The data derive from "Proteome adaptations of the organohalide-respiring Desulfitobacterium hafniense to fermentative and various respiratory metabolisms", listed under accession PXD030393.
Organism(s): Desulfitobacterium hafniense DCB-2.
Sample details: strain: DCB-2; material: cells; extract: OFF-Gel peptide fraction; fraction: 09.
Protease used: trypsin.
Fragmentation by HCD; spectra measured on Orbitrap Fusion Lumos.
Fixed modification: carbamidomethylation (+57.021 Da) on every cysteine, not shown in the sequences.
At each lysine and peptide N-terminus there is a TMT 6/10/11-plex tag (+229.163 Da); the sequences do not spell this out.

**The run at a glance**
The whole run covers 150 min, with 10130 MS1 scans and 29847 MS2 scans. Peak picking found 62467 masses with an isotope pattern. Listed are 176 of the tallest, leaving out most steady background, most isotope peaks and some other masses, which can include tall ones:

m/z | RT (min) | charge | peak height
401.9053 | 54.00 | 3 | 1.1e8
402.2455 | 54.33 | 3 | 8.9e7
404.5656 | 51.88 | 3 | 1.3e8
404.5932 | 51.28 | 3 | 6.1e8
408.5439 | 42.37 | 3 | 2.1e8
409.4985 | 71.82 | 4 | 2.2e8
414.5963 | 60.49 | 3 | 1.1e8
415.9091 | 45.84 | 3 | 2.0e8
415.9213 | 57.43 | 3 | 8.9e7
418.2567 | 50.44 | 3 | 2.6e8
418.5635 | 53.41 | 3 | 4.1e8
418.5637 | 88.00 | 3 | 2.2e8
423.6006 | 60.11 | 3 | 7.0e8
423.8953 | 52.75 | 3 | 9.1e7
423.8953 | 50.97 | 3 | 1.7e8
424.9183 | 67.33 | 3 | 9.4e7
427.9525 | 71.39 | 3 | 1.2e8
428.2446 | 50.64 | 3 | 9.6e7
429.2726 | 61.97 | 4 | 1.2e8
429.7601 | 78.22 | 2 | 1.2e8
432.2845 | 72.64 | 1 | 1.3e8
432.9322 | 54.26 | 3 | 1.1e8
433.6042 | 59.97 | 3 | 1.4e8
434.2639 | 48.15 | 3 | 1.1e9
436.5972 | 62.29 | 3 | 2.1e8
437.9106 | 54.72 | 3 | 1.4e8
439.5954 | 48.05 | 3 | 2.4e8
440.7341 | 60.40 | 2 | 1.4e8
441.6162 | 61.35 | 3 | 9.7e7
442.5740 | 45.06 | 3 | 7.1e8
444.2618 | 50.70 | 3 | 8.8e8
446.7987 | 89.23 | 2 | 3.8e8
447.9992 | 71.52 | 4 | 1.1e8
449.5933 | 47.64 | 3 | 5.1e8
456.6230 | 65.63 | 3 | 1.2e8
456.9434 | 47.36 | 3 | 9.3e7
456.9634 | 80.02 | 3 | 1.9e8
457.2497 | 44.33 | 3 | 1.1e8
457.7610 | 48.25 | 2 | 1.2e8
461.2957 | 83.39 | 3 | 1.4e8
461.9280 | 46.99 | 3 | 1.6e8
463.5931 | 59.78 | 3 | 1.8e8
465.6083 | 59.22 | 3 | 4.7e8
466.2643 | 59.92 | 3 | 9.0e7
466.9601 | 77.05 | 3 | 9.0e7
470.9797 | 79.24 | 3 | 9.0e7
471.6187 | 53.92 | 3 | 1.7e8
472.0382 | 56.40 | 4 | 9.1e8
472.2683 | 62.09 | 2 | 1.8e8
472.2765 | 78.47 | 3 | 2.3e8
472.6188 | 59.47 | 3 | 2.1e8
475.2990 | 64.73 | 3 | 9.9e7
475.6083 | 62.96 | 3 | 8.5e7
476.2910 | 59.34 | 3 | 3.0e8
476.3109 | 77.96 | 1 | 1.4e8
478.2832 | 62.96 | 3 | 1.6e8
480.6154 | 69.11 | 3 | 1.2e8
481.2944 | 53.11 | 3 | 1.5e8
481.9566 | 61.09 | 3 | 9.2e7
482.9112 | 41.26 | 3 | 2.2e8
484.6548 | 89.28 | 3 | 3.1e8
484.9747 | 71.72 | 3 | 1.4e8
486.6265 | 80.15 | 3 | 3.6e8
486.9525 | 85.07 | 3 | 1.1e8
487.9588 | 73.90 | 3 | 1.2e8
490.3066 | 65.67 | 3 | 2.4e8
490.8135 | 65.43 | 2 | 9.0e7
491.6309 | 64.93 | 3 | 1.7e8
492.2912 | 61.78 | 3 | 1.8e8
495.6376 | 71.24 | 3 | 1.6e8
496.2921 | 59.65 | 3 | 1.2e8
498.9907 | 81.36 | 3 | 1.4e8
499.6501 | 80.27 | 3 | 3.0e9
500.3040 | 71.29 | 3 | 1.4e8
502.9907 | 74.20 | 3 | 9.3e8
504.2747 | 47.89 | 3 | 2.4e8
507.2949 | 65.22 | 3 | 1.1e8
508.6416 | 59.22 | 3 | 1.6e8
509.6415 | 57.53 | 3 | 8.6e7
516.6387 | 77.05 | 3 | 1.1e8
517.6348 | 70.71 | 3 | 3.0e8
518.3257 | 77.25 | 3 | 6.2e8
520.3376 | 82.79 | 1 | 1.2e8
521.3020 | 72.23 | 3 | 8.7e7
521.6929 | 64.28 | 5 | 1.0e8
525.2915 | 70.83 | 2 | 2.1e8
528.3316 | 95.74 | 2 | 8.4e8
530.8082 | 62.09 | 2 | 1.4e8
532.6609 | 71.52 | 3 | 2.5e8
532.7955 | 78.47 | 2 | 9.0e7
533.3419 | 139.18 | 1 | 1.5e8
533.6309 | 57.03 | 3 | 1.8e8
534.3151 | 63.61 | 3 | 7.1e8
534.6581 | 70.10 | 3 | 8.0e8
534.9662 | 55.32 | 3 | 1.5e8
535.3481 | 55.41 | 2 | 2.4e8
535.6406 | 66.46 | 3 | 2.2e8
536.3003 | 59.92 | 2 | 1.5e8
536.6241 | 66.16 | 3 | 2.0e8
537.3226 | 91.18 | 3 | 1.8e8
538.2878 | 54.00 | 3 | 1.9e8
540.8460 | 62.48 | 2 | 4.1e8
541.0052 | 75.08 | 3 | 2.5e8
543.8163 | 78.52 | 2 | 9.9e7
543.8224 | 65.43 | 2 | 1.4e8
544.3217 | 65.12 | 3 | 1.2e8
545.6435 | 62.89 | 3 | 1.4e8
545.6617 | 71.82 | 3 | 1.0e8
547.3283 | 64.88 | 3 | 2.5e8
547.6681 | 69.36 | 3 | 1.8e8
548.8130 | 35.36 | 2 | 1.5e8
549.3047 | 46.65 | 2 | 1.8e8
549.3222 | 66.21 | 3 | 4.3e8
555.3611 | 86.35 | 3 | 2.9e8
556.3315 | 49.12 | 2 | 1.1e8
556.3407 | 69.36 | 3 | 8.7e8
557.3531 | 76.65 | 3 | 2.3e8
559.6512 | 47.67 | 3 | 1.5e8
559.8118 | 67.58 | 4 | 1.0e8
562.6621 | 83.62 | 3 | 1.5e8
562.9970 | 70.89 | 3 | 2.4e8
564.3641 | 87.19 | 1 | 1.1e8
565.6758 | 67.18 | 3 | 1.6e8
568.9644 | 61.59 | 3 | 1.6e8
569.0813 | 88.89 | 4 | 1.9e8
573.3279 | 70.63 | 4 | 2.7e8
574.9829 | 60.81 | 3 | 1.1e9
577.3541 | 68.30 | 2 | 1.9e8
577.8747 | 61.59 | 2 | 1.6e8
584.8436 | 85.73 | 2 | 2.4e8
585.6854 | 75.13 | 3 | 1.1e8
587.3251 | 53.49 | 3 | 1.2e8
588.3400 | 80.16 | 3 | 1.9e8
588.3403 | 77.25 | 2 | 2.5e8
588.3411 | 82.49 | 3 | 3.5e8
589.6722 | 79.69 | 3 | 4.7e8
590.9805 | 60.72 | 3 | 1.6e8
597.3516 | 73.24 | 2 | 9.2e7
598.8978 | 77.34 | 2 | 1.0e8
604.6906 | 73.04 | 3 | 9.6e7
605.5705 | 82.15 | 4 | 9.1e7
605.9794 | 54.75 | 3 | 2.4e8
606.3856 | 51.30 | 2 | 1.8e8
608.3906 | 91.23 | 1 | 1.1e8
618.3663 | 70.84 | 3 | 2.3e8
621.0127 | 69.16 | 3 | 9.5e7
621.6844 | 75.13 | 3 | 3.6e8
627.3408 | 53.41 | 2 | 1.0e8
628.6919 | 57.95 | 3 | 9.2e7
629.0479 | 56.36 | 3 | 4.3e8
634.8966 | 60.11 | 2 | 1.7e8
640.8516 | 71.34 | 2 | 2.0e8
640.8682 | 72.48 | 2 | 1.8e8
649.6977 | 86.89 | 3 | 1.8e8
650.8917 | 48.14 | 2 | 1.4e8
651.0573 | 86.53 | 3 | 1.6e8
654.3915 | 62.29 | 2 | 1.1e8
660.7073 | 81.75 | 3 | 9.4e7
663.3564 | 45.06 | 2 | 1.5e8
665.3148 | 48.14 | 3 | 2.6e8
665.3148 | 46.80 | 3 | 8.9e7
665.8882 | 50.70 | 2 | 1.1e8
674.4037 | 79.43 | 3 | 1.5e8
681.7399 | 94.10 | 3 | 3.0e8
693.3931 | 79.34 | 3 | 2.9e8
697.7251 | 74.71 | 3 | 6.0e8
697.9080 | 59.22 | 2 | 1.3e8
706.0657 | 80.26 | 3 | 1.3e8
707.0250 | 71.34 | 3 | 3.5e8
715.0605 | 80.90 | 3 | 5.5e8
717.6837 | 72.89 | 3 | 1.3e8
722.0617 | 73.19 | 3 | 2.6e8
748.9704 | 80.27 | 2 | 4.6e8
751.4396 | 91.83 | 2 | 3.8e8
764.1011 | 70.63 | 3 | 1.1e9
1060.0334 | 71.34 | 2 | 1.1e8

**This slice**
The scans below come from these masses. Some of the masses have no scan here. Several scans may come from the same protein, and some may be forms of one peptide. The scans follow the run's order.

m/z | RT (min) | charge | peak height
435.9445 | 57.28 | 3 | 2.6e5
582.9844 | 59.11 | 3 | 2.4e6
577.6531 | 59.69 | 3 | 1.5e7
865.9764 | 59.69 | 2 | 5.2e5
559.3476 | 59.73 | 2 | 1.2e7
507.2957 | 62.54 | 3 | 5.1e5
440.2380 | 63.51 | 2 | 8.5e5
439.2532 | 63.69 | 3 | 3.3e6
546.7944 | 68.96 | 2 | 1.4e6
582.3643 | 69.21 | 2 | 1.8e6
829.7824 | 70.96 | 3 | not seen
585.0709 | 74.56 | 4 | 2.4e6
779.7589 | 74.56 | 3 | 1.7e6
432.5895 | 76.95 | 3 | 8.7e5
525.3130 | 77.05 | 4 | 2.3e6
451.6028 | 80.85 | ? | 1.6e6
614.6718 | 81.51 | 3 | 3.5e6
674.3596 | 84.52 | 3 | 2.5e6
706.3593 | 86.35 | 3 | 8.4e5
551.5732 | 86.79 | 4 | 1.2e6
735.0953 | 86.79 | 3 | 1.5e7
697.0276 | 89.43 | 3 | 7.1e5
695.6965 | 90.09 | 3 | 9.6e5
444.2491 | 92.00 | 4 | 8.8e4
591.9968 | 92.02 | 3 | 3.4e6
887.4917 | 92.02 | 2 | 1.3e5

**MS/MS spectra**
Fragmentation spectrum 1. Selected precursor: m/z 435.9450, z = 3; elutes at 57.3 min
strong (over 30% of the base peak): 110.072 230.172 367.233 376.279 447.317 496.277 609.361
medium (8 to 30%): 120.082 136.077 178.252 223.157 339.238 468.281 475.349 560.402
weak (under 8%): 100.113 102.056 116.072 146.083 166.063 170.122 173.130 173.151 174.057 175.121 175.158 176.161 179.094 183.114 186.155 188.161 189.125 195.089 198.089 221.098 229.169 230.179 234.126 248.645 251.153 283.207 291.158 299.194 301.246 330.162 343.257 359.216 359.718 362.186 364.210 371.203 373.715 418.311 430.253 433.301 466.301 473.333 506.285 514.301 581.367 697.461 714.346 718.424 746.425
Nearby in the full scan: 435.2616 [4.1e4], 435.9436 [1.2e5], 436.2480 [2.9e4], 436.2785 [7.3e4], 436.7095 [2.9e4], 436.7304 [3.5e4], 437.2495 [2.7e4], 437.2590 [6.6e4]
What each peak is: imm E 102.056 | imm H 110.072 | internal LH-28 223.157 | intact tag 230.172 | b(2)^2 248.645 | internal LH 251.153 | a(1) 339.238 | b(1) 367.233 | b(4)^2 373.715 | y(1) 376.279 | b(5)^2 430.253 | y(2) 447.317 | a(2) 468.281 | b(2) 496.277 | y(3) 560.402 | a(3) 581.367 | b(3) 609.361 | y(4) 697.461 | a(4) 718.424 | b(4) 746.425
Candidates:
- HELHLAK: 0.99
Source protein: 4-hydroxy-2-oxovalerate aldolase (Dhaf_1245, B8G187)

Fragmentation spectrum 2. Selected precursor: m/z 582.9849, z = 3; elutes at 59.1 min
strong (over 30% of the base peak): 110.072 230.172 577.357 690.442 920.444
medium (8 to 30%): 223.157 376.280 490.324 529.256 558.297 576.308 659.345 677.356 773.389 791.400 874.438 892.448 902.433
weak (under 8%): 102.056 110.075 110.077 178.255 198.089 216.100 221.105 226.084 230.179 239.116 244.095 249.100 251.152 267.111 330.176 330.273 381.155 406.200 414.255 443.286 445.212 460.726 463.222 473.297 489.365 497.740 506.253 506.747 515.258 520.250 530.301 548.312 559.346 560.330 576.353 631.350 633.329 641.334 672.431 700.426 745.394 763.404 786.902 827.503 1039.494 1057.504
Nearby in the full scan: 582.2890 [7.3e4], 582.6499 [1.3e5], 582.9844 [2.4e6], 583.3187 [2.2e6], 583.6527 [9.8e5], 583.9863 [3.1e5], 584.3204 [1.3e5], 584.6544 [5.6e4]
What each peak is: none made
Candidates: unknown

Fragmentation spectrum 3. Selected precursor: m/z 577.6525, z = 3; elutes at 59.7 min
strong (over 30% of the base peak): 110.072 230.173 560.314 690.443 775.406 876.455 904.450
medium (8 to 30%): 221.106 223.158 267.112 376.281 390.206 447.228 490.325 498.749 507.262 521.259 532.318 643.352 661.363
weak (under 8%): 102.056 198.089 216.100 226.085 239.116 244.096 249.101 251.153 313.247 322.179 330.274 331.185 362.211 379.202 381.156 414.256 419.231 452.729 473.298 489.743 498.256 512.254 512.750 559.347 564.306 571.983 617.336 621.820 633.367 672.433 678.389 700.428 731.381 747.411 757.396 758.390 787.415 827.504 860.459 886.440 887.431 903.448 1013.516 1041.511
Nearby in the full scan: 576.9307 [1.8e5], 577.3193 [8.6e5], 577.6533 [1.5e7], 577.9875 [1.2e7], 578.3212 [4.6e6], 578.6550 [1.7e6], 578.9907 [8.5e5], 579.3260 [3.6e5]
What each peak is: imm E 102.056 | imm H 110.072 | internal TN-18 198.089 | internal TN 216.100 | internal HI-28 223.158 | internal NE-18 226.085 | intact tag 230.173 | internal EH-28 239.116 | internal NE 244.096 | internal EH-18 249.101 | internal HI 251.153 | internal EH 267.112 | a(1) 362.211 | y(1) 376.281 | internal NEH 381.156 | b(1) 390.206 | y(5)^2 414.256 | a(2) 419.231 | b(2) 447.228 | y(2)-17 473.298 | y(2) 490.325 | b(7)-18^2 512.254 | b(7)-17^2 512.750 | b(7)^2 521.259 | a(3) 532.318 | y(3)-18 559.347 | b(3) 560.314 | parent-17^3 571.983 | a(4) 633.367 | b(4)-18 643.352 | b(4) 661.363 | y(4)-18 672.433 | y(4) 690.443 | a(5) 747.411 | b(5)-18 757.396 | b(5) 775.406 | y(5) 827.504 | a(6) 876.455 | b(6)-18 886.440 | b(6)-17 887.431 | b(6) 904.450 | a(7) 1013.516 | b(7) 1041.511
Candidates:
- CGLTNEHISNK: 0.99
Source protein: ABC transporter related (Dhaf_3134, B8G096)

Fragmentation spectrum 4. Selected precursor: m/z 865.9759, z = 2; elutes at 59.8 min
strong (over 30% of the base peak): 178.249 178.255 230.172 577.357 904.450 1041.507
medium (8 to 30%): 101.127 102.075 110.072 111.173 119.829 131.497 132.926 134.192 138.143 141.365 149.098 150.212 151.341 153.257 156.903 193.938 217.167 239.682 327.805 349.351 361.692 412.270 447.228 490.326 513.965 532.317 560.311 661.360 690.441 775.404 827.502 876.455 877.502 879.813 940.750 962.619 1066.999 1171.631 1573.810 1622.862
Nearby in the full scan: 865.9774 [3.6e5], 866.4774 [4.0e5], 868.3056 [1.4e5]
Same neutral mass as scan 3, at another charge and at about the same time. The peaks in common include scan 3's b(3), b(4), b(5), b(6), b(7), y(2), y(4) and y(5).
What each peak is: imm H 110.072 | intact tag 230.172 | b(2) 447.228 | y(2) 490.326 | a(3) 532.317 | b(3) 560.311 | y(3) 577.357 | b(4) 661.360 | y(4) 690.441 | b(5) 775.404 | y(5) 827.502 | a(6) 876.455 | b(6) 904.450 | b(7) 1041.507 | y(8) 1171.631
Candidates:
- CGLTNEHISNK: 0.99
Source protein: ABC transporter related (Dhaf_3134, B8G096)

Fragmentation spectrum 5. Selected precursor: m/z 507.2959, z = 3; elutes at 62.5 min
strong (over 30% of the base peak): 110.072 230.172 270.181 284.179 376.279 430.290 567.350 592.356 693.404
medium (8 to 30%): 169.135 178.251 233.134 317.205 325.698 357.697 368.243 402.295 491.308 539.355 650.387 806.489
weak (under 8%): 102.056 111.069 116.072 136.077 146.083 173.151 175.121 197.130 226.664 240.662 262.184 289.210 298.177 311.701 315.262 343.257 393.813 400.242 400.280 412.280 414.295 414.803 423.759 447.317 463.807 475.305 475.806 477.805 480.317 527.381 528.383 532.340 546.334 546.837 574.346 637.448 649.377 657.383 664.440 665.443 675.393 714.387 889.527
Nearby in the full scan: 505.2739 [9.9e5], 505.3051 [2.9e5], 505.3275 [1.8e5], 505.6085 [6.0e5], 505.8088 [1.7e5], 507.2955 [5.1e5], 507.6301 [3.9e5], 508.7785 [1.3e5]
What each peak is: imm H 110.072 | intact tag 230.172 | b(3)^2 284.179 | a(1) 289.210 | b(1) 317.205 | b(4)^2 357.697 | y(1) 376.279 | a(2) 402.295 | b(2)-18 412.280 | b(2) 430.290 | y(2) 491.308 | a(3) 539.355 | b(3) 567.350 | y(3)-18 574.346 | y(3) 592.356 | b(4)-64 650.387 | y(4)-18 675.393 | y(4) 693.404 | b(4) 714.387 | y(5) 806.489 | y(6)-64 889.527
Candidates:
- SLHM[Oxidation]ITTDK: 0.99
Source protein: Putative RNA methylase (Dhaf_3242, B8G1K8)

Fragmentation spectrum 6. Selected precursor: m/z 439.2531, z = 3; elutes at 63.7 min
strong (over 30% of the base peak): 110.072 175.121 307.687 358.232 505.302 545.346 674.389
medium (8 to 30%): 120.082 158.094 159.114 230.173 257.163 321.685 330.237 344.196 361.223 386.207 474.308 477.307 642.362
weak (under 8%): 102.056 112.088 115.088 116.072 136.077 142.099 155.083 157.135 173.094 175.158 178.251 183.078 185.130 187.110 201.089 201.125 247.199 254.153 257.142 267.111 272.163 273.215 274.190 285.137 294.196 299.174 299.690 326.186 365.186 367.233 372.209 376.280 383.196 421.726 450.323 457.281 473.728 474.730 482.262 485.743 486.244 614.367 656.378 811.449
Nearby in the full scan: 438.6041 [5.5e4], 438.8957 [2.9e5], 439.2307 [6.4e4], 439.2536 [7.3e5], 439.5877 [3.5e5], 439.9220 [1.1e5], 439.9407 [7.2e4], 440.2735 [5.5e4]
What each peak is: imm E 102.056 | imm H 110.072 | imm R-17 112.088 | imm F 120.082 | internal AL-28 157.135 | y(1)-17 158.094 | internal SV-28 159.114 | internal EA-28 173.094 | y(1) 175.121 | internal EA-18 183.078 | internal AL 185.130 | internal SV 187.110 | internal EA 201.089 | internal LS 201.125 | intact tag 230.173 | internal ALS-18 254.153 | internal FH-28 257.142 | y(2)-17 257.163 | internal HE 267.111 | internal ALS 272.163 | y(2) 274.190 | internal FH 285.137 | b(3)^2 321.685 | a(1) 330.237 | y(3)-17 344.196 | b(1) 358.232 | y(3) 361.223 | b(4)^2 386.207 | b(5)^2 421.726 | y(4)-17 457.281 | y(4) 474.308 | a(2) 477.307 | b(2) 505.302 | y(5) 545.346 | a(3) 614.367 | b(3) 642.362 | y(6)-18 656.378 | y(6) 674.389 | y(7) 811.449
Candidates:
- QFHEALSVR: 0.99
Source protein: Oligopeptide/dipeptide ABC transporter, ATPase subunit (Dhaf_0338, B8G1N2)

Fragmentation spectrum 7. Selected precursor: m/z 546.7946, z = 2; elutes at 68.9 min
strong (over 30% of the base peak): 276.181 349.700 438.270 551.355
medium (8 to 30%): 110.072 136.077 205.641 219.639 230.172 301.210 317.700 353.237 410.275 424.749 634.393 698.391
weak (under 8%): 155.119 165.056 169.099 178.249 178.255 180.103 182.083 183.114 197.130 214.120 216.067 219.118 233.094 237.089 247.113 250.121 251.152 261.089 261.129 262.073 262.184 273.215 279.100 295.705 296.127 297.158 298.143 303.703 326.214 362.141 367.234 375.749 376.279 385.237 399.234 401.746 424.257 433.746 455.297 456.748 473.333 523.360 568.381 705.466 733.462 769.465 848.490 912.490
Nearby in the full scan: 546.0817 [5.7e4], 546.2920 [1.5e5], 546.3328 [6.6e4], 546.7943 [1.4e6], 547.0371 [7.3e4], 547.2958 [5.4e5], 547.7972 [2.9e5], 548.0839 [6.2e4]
What each peak is: imm H 110.072 | imm Y 136.077 | y(1) 182.083 | internal VN 214.120 | internal M[Oxidation]V-28 219.118 | intact tag 230.172 | internal M[Oxidation]V 247.113 | internal HL 251.152 | internal LM[Oxidation] 261.129 | a(1) 273.215 | y(2)-17 279.100 | y(2) 296.127 | b(1) 301.210 | b(4)^2 349.700 | b(5)^2 399.234 | a(2) 410.275 | b(2) 438.270 | a(3) 523.360 | b(3) 551.355 | b(4)-64 634.393 | b(4) 698.391 | b(5)-64 733.462
Candidates:
- AHLM[Oxidation]VNY: 0.99
Source protein: Helicase domain protein (Dhaf_0637, B8FV56)

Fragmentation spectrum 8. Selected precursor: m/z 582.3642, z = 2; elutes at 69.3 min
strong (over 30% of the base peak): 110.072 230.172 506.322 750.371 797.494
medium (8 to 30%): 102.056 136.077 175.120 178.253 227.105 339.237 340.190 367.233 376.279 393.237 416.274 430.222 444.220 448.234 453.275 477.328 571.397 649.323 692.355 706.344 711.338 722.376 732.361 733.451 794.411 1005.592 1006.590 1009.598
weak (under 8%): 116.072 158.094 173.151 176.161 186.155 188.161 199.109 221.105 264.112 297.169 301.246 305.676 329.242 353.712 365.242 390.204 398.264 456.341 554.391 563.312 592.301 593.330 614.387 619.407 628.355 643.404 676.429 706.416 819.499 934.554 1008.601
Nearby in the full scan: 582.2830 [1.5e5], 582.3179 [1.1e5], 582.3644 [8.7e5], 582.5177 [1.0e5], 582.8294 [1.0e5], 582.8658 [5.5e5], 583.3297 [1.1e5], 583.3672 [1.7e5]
What each peak is: imm E 102.056 | imm H 110.072 | y(1)-17 158.094 | y(1) 175.120 | intact tag 230.172 | a(1) 339.237 | internal PEL 340.190 | b(4)^2 353.712 | b(1) 367.233 | internal PELL 453.275 | y(5) 571.397 | b(3) 593.330 | b(4) 706.416 | y(7) 797.494 | b(5) 819.499
Candidates:
- HPELLIGR: 0.98
Source protein: Putative RNA methylase (Dhaf_3242, B8G1K8)

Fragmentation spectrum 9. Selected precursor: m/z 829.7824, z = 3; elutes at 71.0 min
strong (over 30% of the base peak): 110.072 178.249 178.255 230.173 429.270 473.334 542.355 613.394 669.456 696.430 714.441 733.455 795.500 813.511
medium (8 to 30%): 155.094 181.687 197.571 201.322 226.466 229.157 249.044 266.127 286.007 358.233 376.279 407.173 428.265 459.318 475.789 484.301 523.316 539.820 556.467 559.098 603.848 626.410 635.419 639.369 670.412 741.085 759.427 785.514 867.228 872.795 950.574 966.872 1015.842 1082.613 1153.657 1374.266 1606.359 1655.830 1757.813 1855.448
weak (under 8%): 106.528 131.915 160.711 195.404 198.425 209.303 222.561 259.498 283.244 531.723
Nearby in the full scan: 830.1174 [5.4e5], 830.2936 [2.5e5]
What each peak is: imm H 110.072 | intact tag 230.173 | internal HQ 266.127 | b(2) 358.233 | y(1) 376.279 | b(3) 429.270 | y(2)-64 459.318 | b(8)^2 475.789 | y(2) 523.316 | b(9)^2 539.820 | b(4) 542.355 | b(10)^2 603.848 | b(5) 613.394 | b(11)^2 639.369 | y(4)-64 669.456 | b(6)-18 696.430 | b(6) 714.441 | y(4) 733.455 | a(7) 785.514 | b(7)-18 795.500 | b(7) 813.511 | b(8) 950.574
Candidates:
- GAAIATVHQQAGSAM[Oxidation]DPIM[Oxidation]K: 0.99
Source protein: Oligopeptide/dipeptide ABC transporter, ATPase subunit (Dhaf_0338, B8G1N2)

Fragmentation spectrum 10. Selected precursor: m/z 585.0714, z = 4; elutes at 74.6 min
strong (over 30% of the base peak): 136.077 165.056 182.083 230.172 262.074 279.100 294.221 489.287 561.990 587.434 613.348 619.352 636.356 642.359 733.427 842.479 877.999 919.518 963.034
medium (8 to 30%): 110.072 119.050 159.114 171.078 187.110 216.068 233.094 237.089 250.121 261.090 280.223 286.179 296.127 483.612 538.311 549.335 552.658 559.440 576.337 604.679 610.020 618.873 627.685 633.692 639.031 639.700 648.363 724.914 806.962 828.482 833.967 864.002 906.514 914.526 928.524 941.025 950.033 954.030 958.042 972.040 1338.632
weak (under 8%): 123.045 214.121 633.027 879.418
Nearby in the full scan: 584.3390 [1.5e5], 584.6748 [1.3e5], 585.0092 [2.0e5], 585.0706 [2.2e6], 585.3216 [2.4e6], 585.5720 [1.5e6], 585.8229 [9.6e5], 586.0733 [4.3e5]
What each peak is: imm H 110.072 | imm Y 136.077 | internal SV-28 159.114 | y(1) 182.083 | internal SV 187.110 | internal VN 214.121 | intact tag 230.172 | y(2)-17 279.100 | b(1)^2 294.221 | y(2) 296.127 | b(8)^3 489.287 | b(9)^3 538.311 | b(5)^2 549.335 | a(1) 559.440 | b(10)^3 561.990 | b(1) 587.434 | b(6)-17^2 618.873 | b(12)^3 619.352 | b(13)^3 648.363 | b(8)-17^2 724.914 | b(8)^2 733.427 | b(9)^2 806.962 | b(10)-17^2 833.967 | b(10)^2 842.479 | b(11)^2 877.999 | b(12)-18^2 919.518 | b(12)^2 928.524 | b(13)-18^2 963.034 | b(13)^2 972.040
Candidates:
- KPFHERPDFAATSVNY: 0.99
Source protein: Helicase domain protein (Dhaf_0637, B8FV56)

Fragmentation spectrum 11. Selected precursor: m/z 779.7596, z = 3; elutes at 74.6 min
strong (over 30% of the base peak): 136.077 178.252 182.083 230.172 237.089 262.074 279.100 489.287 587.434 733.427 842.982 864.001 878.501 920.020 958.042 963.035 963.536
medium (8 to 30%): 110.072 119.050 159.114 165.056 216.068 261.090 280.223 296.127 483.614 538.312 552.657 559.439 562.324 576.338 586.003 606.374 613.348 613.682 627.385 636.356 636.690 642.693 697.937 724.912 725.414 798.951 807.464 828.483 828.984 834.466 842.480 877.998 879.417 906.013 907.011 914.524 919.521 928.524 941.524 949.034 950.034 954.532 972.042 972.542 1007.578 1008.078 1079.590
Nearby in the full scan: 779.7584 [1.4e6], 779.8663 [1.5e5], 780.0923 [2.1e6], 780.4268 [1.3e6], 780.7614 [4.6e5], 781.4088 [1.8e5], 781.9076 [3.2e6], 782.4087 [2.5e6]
The same neutral mass as scan 10, in a different charge state and at about the same time. Recurring here: that scan's b(1), b(8)^2, b(10)^2, b(11)^2, b(12)^2, b(13)^2, y(1) and y(2).
What each peak is: imm H 110.072 | imm Y 136.077 | y(1) 182.083 | intact tag 230.172 | y(2)-17 279.100 | y(2) 296.127 | a(1) 559.439 | b(1) 587.434 | b(6)^2 627.385 | b(8)-17^2 724.912 | b(8)-17^2 isotope 725.414 | b(8)^2 733.427 | b(10)^2 842.480 | b(10)^2 isotope 842.982 | b(11)^2 877.998 | b(11)^2 isotope 878.501 | b(12)-18^2 919.521 | b(12)-18^2 isotope 920.020 | b(12)^2 928.524 | b(13)-18^2 963.035 | b(13)-17^2 963.536 | b(13)^2 972.042 | b(13)^2 isotope 972.542
Candidates:
- KPFHERPDFAATSVNY: 0.99
Source protein: Helicase domain protein (Dhaf_0637, B8FV56)

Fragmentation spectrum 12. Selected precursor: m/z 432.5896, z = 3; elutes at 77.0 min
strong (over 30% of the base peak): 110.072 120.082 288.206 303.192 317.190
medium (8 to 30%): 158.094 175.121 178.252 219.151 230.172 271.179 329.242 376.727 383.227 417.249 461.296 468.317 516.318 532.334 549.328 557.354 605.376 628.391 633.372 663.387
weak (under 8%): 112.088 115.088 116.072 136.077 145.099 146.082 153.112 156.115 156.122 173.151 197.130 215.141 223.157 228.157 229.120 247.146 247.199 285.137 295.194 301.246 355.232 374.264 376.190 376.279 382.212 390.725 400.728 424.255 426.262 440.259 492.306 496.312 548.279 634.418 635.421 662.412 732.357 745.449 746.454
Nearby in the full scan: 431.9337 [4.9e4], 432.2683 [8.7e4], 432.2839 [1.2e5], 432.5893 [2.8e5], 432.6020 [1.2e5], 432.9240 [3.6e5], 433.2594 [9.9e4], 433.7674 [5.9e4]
What each peak is: imm H 110.072 | imm R-17 112.088 | imm F 120.082 | y(1)-17 158.094 | y(1) 175.121 | internal FV-28 219.151 | internal VE 229.120 | intact tag 230.172 | internal FV 247.146 | y(2)-17 271.179 | internal HF 285.137 | y(2) 288.206 | b(3)^2 317.190 | a(1) 355.232 | internal FVE 376.190 | b(1) 383.227 | b(4)^2 390.725 | y(6)^2 400.728 | y(3) 417.249 | b(5)^2 440.259 | a(2) 468.317 | b(2) 496.312 | y(4) 516.318 | a(3) 605.376 | b(3) 633.372 | y(5) 663.387
Candidates:
- H[Oxidation]IHFVEIR: 0.90
Source protein: Helicase domain protein (Dhaf_0637, B8FV56)

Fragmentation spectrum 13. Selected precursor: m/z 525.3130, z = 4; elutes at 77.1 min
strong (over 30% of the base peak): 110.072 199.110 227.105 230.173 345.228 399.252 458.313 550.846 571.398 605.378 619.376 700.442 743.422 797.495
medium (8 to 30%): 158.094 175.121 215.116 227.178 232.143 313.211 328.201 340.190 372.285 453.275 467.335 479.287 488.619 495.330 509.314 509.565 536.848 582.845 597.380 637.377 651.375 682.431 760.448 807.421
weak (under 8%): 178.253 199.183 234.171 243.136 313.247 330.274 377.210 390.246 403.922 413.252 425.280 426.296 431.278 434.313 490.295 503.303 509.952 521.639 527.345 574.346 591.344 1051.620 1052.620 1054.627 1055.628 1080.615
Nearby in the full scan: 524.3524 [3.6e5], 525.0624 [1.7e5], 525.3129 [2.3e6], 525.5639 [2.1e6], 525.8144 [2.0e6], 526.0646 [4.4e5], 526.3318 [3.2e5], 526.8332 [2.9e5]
Against scan 8, the neutral mass is about 934.51 Da heavier. Recurring here: that scan's y(1), y(5) and y(7).
What each peak is: imm H 110.072 | y(1)-17 158.094 | y(1) 175.121 | internal PE-28 199.110 | internal LL-28 199.183 | y(2)-17 215.116 | internal PE 227.105 | internal LL 227.178 | intact tag 230.173 | y(2) 232.143 | internal EL 243.136 | y(3)-17 328.201 | internal PEL 340.190 | y(3) 345.228 | b(1) 377.210 | y(7)-18^2 390.246 | y(7)^2 399.252 | b(2)-64 426.296 | y(9)^3 431.278 | internal PELL 453.275 | y(4) 458.313 | internal KH-28 467.335 | b(2) 490.295 | internal KH 495.330 | y(11)^3 503.303 | parent-64^4 509.314 | parent-64^4 isotope 509.565 | b(9)^3 509.952 | b(3)-64 527.345 | y(5) 571.398 | internal TDK 574.346 | b(6)^2 582.845 | b(3) 591.344 | b(7)^2 651.375 | y(6)-18 682.431 | y(6) 700.442 | b(5)-64 743.422 | y(7) 797.495 | b(5) 807.421
Candidates:
- M[Oxidation]ITTDKHPELLIGR: 0.99
Source protein: Putative RNA methylase (Dhaf_3242, B8G1K8)

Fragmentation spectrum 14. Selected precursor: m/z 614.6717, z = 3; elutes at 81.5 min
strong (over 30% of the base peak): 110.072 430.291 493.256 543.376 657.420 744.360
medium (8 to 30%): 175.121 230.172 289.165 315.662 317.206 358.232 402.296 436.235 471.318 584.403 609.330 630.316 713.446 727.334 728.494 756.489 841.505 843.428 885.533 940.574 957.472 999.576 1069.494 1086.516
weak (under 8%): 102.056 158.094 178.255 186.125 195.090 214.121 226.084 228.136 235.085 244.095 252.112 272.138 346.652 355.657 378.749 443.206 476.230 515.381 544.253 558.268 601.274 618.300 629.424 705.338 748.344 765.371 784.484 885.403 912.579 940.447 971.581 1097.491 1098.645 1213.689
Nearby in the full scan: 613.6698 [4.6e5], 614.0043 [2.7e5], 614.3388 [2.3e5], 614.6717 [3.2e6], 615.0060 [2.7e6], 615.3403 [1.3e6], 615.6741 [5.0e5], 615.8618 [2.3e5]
What each peak is: imm E 102.056 | imm H 110.072 | y(1)-17 158.094 | y(1) 175.121 | internal NV-28 186.125 | internal HG 195.090 | internal NV 214.121 | internal EN-18 226.084 | internal LN 228.136 | intact tag 230.172 | internal EN 244.095 | internal NH 252.112 | y(3)-17 272.138 | y(3) 289.165 | y(6)^2 315.662 | b(1) 317.206 | a(2) 402.296 | b(2) 430.291 | y(4) 436.235 | y(5)-17 476.230 | y(5) 493.256 | a(3) 515.381 | b(3) 543.376 | a(4) 629.424 | y(6) 630.316 | b(4) 657.420 | y(7)-17 727.334 | a(5) 728.494 | y(7) 744.360 | b(5) 756.489 | y(8) 843.428 | b(6) 885.533 | y(9)-17 940.447 | y(9) 957.472 | a(7) 971.581 | b(7) 999.576 | y(10)-17 1069.494 | y(10) 1086.516 | b(8) 1098.645
Candidates:
- SILNVENVNHGFGGR: 0.99
Source protein: ABC transporter related (Dhaf_3134, B8G096)

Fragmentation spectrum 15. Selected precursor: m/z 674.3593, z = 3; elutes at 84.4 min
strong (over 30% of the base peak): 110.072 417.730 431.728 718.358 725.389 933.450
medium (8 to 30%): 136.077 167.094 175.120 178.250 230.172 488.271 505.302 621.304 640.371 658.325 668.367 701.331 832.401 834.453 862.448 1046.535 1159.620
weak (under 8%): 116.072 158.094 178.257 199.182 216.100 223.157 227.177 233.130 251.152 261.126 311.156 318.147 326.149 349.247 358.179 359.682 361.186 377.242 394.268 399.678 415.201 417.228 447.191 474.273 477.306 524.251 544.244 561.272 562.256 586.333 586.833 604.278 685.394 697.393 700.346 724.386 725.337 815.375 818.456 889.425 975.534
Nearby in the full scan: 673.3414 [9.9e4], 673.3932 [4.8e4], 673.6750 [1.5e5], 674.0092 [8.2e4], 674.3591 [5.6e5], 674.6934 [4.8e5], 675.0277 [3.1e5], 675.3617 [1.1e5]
What each peak is: imm H 110.072 | imm Y 136.077 | y(1)-17 158.094 | y(1) 175.120 | internal LI-28 199.182 | internal TN 216.100 | internal HL-28 223.157 | internal LI 227.177 | intact tag 230.172 | internal PY-28 233.130 | internal HL 251.152 | internal PY 261.126 | y(5)^2 311.156 | internal PYG 318.147 | a(1) 349.247 | internal PPY 358.179 | y(6)^2 359.682 | y(3) 361.186 | b(1) 377.242 | internal PPYG 415.201 | b(5)^2 431.728 | internal PYGE 447.191 | a(2) 477.306 | b(6)^2 488.271 | b(2) 505.302 | y(4) 524.251 | internal PPYGE 544.244 | b(8)-18^2 586.333 | b(8)-18^2 isotope 586.833 | y(5)-17 604.278 | y(5) 621.304 | a(3) 640.371 | b(3) 668.367 | a(4) 697.393 | y(6)-18 700.346 | y(6)-17 701.331 | y(6) 718.358 | b(4) 725.389 | y(7)-17 815.375 | y(7) 832.401 | a(5) 834.453 | b(5) 862.448 | y(8) 933.450 | b(6) 975.534 | y(9) 1046.535 | y(10) 1159.620
Candidates:
- FQYGHLITNPPYGER: 0.99
Source protein: Putative RNA methylase (Dhaf_3242, B8G1K8)

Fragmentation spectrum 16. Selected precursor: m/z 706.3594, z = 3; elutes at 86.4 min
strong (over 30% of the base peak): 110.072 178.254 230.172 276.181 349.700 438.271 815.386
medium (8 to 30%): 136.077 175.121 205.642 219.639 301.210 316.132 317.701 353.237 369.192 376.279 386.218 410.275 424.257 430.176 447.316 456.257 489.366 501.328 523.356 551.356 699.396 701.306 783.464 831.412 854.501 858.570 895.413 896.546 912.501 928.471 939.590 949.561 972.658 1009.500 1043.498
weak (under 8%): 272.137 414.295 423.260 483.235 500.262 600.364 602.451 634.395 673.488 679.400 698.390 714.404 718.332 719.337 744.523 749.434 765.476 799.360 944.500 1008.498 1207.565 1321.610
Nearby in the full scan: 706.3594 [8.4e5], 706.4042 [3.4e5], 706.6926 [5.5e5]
Compared with scan 7, this peptide measures about 1024.48 Da heavier. Recurring here: scan 7's b(1), b(2), b(3), b(4) and b(4)^2.
What each peak is: imm H 110.072 | imm Y 136.077 | y(1) 175.121 | b(2)^2 219.639 | intact tag 230.172 | y(2)-17 272.137 | b(3)^2 276.181 | b(1) 301.210 | internal PW[Dioxidation] 316.132 | b(4)^2 349.700 | y(3)-17 369.192 | y(3) 386.218 | a(2) 410.275 | internal PW[Dioxidation]N 430.176 | b(2) 438.271 | b(6)^2 456.257 | y(4)-17 483.235 | y(4) 500.262 | a(3) 523.356 | b(3) 551.356 | b(4)-64 634.395 | b(4) 698.390 | y(5)-17 701.306 | y(5) 718.332 | y(6) 815.386 | y(7) 928.471 | y(8) 1043.498
Candidates:
- AHLM[Oxidation]VNYDLPW[Dioxidation]NPNR: 0.90
Source protein: Helicase domain protein (Dhaf_0637, B8FV56)

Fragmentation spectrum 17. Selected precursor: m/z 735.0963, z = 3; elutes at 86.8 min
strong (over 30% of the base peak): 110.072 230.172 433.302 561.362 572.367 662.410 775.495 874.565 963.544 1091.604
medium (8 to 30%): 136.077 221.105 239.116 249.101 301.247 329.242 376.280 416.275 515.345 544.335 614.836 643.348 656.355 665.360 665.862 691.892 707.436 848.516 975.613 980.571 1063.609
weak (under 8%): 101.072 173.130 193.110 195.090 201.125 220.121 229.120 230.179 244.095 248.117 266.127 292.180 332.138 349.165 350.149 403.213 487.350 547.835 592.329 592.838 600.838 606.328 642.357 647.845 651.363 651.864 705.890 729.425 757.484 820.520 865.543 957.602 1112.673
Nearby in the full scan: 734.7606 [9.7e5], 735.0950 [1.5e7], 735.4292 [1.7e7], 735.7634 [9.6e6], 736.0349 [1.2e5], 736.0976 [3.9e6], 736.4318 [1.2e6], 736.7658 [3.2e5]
What each peak is: imm Q 101.072 | imm H 110.072 | imm Y 136.077 | internal TV-28 173.130 | internal TV 201.125 | internal HT-18 221.105 | internal LD 229.120 | intact tag 230.172 | internal HT 239.116 | internal DQ 244.095 | internal QH 266.127 | a(1) 301.247 | b(1) 329.242 | y(1) 376.280 | b(2) 416.275 | y(2) 433.302 | a(3) 487.350 | b(3) 515.345 | y(3)-17 544.335 | y(8)-18^2 547.835 | y(3) 561.362 | b(4) 572.367 | b(9)-17^2 606.328 | b(9)^2 614.836 | b(10)-18^2 656.355 | y(4) 662.410 | b(10)^2 665.360 | b(10)^2 isotope 665.862 | b(11)-18^2 705.890 | parent-17^3 729.425 | y(5)-18 757.484 | y(5) 775.495 | a(6) 820.520 | b(6) 848.516 | y(6) 874.565 | y(7)-18 957.602 | b(7) 963.544 | y(7) 975.613 | a(8) 1063.609 | b(8) 1091.604 | y(8) 1112.673
Candidates:
- VSVGYLDQHTVLTQGK: 0.99
Source protein: ABC transporter related (Dhaf_3134, B8G096)

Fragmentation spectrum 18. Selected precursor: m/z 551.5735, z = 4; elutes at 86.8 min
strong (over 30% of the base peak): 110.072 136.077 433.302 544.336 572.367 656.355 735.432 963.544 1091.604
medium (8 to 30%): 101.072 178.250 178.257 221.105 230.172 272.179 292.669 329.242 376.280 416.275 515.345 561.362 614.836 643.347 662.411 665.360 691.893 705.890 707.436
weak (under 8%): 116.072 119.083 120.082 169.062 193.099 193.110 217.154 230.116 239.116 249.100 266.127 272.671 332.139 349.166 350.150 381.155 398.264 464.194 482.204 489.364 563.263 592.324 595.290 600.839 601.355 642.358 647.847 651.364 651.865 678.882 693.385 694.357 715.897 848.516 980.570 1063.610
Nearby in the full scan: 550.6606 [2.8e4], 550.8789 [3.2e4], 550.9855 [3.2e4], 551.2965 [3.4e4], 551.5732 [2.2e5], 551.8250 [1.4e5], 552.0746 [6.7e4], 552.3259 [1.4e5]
Same neutral mass as scan 17, in a different charge state and at about the same time. Recurring here: that scan's b(7), b(8), b(9)^2, b(10)^2, y(1), y(2), y(3) and y(4).
What each peak is: imm Q 101.072 | imm H 110.072 | imm Y 136.077 | y(2)^2 217.154 | internal HT-18 221.105 | internal TQ 230.116 | intact tag 230.172 | internal HT 239.116 | internal QH 266.127 | y(3)-17^2 272.671 | b(1) 329.242 | y(1) 376.280 | internal DQH 381.155 | b(2)-18 398.264 | b(2) 416.275 | y(2) 433.302 | internal DQHT 482.204 | b(3) 515.345 | y(3)-17 544.336 | y(3) 561.362 | b(4) 572.367 | b(9)^2 614.836 | b(10)-18^2 656.355 | y(4) 662.411 | b(10)^2 665.360 | b(11)-18^2 705.890 | a(5) 707.436 | b(5) 735.432 | b(6) 848.516 | b(7) 963.544 | a(8) 1063.610 | b(8) 1091.604
Candidates:
- VSVGYLDQHTVLTQGK: 0.99
Source protein: ABC transporter related (Dhaf_3134, B8G096)

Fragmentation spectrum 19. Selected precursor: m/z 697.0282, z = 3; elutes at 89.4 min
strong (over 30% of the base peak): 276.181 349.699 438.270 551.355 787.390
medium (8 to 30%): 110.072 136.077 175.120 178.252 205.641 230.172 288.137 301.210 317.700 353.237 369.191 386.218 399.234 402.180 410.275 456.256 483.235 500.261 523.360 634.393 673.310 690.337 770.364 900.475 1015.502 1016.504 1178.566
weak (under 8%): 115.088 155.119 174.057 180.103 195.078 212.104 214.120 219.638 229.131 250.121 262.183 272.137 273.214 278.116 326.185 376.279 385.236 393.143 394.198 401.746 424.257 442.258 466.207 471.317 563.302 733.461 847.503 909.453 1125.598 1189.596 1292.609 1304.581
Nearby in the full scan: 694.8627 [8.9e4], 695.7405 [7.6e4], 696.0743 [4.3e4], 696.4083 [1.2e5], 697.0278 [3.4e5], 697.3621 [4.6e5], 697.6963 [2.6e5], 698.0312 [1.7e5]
Relative to scan 16, this peptide measures about 27.99 Da lighter. The peaks in common include that scan's b(2)^2, b(3), b(3)^2, b(4)^2, b(6)^2, y(1), y(3) and y(4). Moved by the same mass: scan 16's y(5) to 690.337, y(6) to 787.390, y(7) to 900.475, y(8) to 1015.502.
What each peak is: imm H 110.072 | imm Y 136.077 | y(1) 175.120 | internal NP 212.104 | internal VN 214.120 | b(2)^2 219.638 | intact tag 230.172 | internal NY-28 250.121 | y(2)-17 272.137 | a(1) 273.214 | b(3)^2 276.181 | internal NY 278.116 | internal PW[Trp->Kynurenin] 288.137 | b(1) 301.210 | b(4)^2 349.699 | y(3)-17 369.191 | y(3) 386.218 | internal NYD 393.143 | y(6)^2 394.198 | b(5)^2 399.234 | internal PW[Trp->Kynurenin]N 402.180 | a(2) 410.275 | b(2) 438.270 | b(6)^2 456.256 | y(4)-17 483.235 | y(4) 500.261 | a(3) 523.360 | b(3) 551.355 | b(4)-64 634.393 | y(5)-17 673.310 | y(5) 690.337 | b(5)-64 733.461 | y(6)-17 770.364 | y(6) 787.390 | b(6)-64 847.503 | y(7) 900.475 | y(8) 1015.502 | y(8) isotope 1016.504 | b(8)-64 1125.598 | y(9) 1178.566 | b(8) 1189.596 | y(10) 1292.609
Candidates:
- AHLM[Oxidation]VNYDLPW[Trp->Kynurenin]NPNR: 0.90
Source protein: Helicase domain protein (Dhaf_0637, B8FV56)

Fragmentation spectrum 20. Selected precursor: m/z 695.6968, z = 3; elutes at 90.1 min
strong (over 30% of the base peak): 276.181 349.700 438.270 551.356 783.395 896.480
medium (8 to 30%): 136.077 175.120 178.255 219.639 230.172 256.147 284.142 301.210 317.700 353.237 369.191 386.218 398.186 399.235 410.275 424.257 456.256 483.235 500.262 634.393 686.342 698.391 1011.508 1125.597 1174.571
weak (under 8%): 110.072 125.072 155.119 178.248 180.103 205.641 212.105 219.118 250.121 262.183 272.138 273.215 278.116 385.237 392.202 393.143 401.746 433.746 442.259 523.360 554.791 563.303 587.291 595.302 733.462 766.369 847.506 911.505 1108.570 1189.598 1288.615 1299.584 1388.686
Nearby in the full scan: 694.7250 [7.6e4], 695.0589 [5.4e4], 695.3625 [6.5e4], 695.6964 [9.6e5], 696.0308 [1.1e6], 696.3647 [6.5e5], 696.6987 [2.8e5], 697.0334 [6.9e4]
Relative to scan 19, the neutral mass is about 3.99 Da lighter. Shared peaks include scan 19's b(3)^2, b(4)^2, b(5)^2, b(6)^2, b(8), y(1), y(3) and y(4). Moved by the same mass, divided by the ion's charge: scan 19's y(5) to 686.342, y(6) to 783.395, y(6)^2 to 392.202, y(7) to 896.480, y(8) to 1011.508.
What each peak is: imm H 110.072 | imm Y 136.077 | y(1) 175.120 | internal NP 212.105 | b(2)^2 219.639 | intact tag 230.172 | internal NY-28 250.121 | internal PW-28 256.147 | y(2)-17 272.138 | a(1) 273.215 | b(3)^2 276.181 | internal NY 278.116 | internal PW 284.142 | b(1) 301.210 | b(4)^2 349.700 | y(3)-17 369.191 | y(3) 386.218 | y(6)^2 392.202 | internal NYD 393.143 | internal HLM[Oxidation] 398.186 | b(5)^2 399.235 | a(2) 410.275 | b(2) 438.270 | b(6)^2 456.256 | y(4)-17 483.235 | y(4) 500.262 | a(3) 523.360 | b(3) 551.356 | b(8)^2 595.302 | b(4)-64 634.393 | y(5) 686.342 | b(4) 698.391 | b(5)-64 733.462 | y(6)-17 766.369 | y(6) 783.395 | b(6)-64 847.506 | y(7) 896.480 | b(6) 911.505 | y(8) 1011.508 | b(8)-64 1125.597 | y(9) 1174.571 | b(8) 1189.598 | y(10) 1288.615
Candidates:
- AHLM[Oxidation]VNYDLPWNPNR: 0.99
Source protein: Helicase domain protein (Dhaf_0637, B8FV56)

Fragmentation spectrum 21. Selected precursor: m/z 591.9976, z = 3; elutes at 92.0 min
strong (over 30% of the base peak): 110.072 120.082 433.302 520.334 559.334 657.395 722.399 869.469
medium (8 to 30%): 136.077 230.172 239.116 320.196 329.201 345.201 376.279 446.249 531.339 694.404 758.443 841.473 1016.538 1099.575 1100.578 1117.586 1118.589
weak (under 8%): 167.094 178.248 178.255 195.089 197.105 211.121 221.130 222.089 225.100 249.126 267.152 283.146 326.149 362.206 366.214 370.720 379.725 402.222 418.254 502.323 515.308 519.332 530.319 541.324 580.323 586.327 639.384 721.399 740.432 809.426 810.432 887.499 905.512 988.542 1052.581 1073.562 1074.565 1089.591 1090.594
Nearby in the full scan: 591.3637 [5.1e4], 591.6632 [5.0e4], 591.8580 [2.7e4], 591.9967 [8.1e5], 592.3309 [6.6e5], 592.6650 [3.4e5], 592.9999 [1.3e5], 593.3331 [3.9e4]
What each peak is: imm H 110.072 | imm F 120.082 | imm Y 136.077 | internal HS-28 197.105 | internal TH-28 211.121 | internal FT-28 221.130 | internal HS 225.100 | intact tag 230.172 | internal TH 239.116 | internal FT 249.126 | y(4)-18^2 320.196 | internal THS 326.149 | y(4)^2 329.201 | b(1) 345.201 | y(5)-18^2 370.720 | y(1) 376.279 | y(5)^2 379.725 | a(2) 418.254 | y(2) 433.302 | b(2) 446.249 | y(3)-18 502.323 | y(3) 520.334 | a(3) 531.339 | b(3)-18 541.324 | b(3) 559.334 | parent-17^3 586.327 | y(4)-18 639.384 | y(4) 657.395 | a(4) 694.404 | b(4) 722.399 | y(5)-18 740.432 | y(5) 758.443 | a(5) 841.473 | b(5) 869.469 | y(6)-18 887.499 | y(6) 905.512 | a(6) 988.542 | b(6) 1016.538 | y(7) 1052.581 | a(7) 1089.591 | a(7) isotope 1090.594 | b(7)-18 1099.575 | b(7)-18 isotope 1100.578 | b(7) 1117.586 | b(7) isotope 1118.589
Candidates:
- DTLYFFTHSGK: 0.99
Source protein: DNA topoisomerase (ATP-hydrolyzing) (Dhaf_2677, B8FW91)

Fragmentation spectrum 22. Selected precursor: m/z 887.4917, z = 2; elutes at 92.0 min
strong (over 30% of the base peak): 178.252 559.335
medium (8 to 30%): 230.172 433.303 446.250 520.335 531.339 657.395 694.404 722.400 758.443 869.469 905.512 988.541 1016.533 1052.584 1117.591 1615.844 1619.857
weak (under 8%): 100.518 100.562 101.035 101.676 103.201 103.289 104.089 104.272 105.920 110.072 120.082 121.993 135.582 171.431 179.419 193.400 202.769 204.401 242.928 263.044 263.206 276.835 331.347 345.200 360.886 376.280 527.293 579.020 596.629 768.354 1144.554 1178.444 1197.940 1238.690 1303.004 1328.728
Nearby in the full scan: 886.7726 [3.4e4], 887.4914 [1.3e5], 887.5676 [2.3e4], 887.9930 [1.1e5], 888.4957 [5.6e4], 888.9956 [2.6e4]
Same neutral mass as scan 21, at another charge and at about the same time. The peaks in common include scan 21's b(7), y(1), y(2), y(3), y(4), y(5), y(6) and y(7).
What each peak is: imm H 110.072 | imm F 120.082 | intact tag 230.172 | b(1) 345.200 | y(1) 376.280 | y(2) 433.303 | b(2) 446.250 | y(3) 520.335 | a(3) 531.339 | b(3) 559.335 | y(4) 657.395 | a(4) 694.404 | b(4) 722.400 | y(5) 758.443 | b(5) 869.469 | y(6) 905.512 | a(6) 988.541 | b(6) 1016.533 | y(7) 1052.584 | b(7) 1117.591 | y(9) 1328.728
Candidates:
- DTLYFFTHSGK: 0.99
Source protein: DNA topoisomerase (ATP-hydrolyzing) (Dhaf_2677, B8FW91)

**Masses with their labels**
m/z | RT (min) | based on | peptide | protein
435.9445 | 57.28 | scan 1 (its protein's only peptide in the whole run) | HELHLAK | Dhaf_1245 (rests on one peptide)
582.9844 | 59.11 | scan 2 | unknown | -
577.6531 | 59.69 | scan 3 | CGLTNEHISNK | ABC transporter related (B8G096)
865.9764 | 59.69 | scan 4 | CGLTNEHISNK | ABC transporter related (B8G096)
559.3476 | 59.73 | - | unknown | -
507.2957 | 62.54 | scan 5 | SLHM[Oxidation]ITTDK | Putative RNA methylase (B8G1K8)
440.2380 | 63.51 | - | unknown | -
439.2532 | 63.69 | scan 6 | QFHEALSVR | Oligopeptide/dipeptide ABC transporter, ATPase subunit (B8G1N2)
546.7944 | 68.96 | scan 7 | AHLM[Oxidation]VNY | Helicase domain protein (B8FV56)
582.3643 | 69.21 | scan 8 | HPELLIGR | Putative RNA methylase (B8G1K8)
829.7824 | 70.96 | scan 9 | GAAIATVHQQAGSAM[Oxidation]DPIM[Oxidation]K | Oligopeptide/dipeptide ABC transporter, ATPase subunit (B8G1N2)
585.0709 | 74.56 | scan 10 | KPFHERPDFAATSVNY | Helicase domain protein (B8FV56)
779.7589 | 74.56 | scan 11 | KPFHERPDFAATSVNY | Helicase domain protein (B8FV56)
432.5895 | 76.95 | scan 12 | H[Oxidation]IHFVEIR | Helicase domain protein (B8FV56)
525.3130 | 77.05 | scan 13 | M[Oxidation]ITTDKHPELLIGR | Putative RNA methylase (B8G1K8)
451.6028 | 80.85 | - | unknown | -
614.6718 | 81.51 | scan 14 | SILNVENVNHGFGGR | ABC transporter related (B8G096)
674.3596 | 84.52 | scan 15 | FQYGHLITNPPYGER | Putative RNA methylase (B8G1K8)
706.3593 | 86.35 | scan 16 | AHLM[Oxidation]VNYDLPW[Dioxidation]NPNR | Helicase domain protein (B8FV56)
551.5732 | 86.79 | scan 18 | VSVGYLDQHTVLTQGK | ABC transporter related (B8G096)
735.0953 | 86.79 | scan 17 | VSVGYLDQHTVLTQGK | ABC transporter related (B8G096)
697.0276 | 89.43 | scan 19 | AHLM[Oxidation]VNYDLPW[Trp->Kynurenin]NPNR | Helicase domain protein (B8FV56)
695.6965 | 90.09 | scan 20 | AHLM[Oxidation]VNYDLPWNPNR | Helicase domain protein (B8FV56)
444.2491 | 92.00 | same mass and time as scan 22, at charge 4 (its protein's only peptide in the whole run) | DTLYFFTHSGK | DNA topoisomerase (ATP-hydrolyzing) (B8FW91) (rests on one peptide)
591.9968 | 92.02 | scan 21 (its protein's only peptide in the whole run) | DTLYFFTHSGK | DNA topoisomerase (ATP-hydrolyzing) (B8FW91) (rests on one peptide)
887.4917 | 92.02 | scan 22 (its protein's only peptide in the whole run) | DTLYFFTHSGK | DNA topoisomerase (ATP-hydrolyzing) (B8FW91) (rests on one peptide)

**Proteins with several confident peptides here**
- Scans 3, 4, 14, 17 and 18: 3 peptides of ABC transporter related (Dhaf_3134, B8G096). These scans cover residues 2-16, 66-81 and 427-437 of its 518 residues.
- Scans 5, 8, 13 and 15: 4 peptides of Putative RNA methylase (Dhaf_3242, B8G1K8). These scans cover residues 295-309 and 334-350 of its 382 residues.
- Scans 6 and 9: 2 peptides of Oligopeptide/dipeptide ABC transporter, ATPase subunit (Dhaf_0338, B8G1N2). These scans cover residues 82-101 and 105-113 of its 313 residues.
- Scans 7, 10, 11, 12, 16, 19 and 20: 4 peptides of Helicase domain protein (Dhaf_0637, B8FV56). These scans cover residues 571-585, 857-864 and 1137-1152 of its 1168 residues.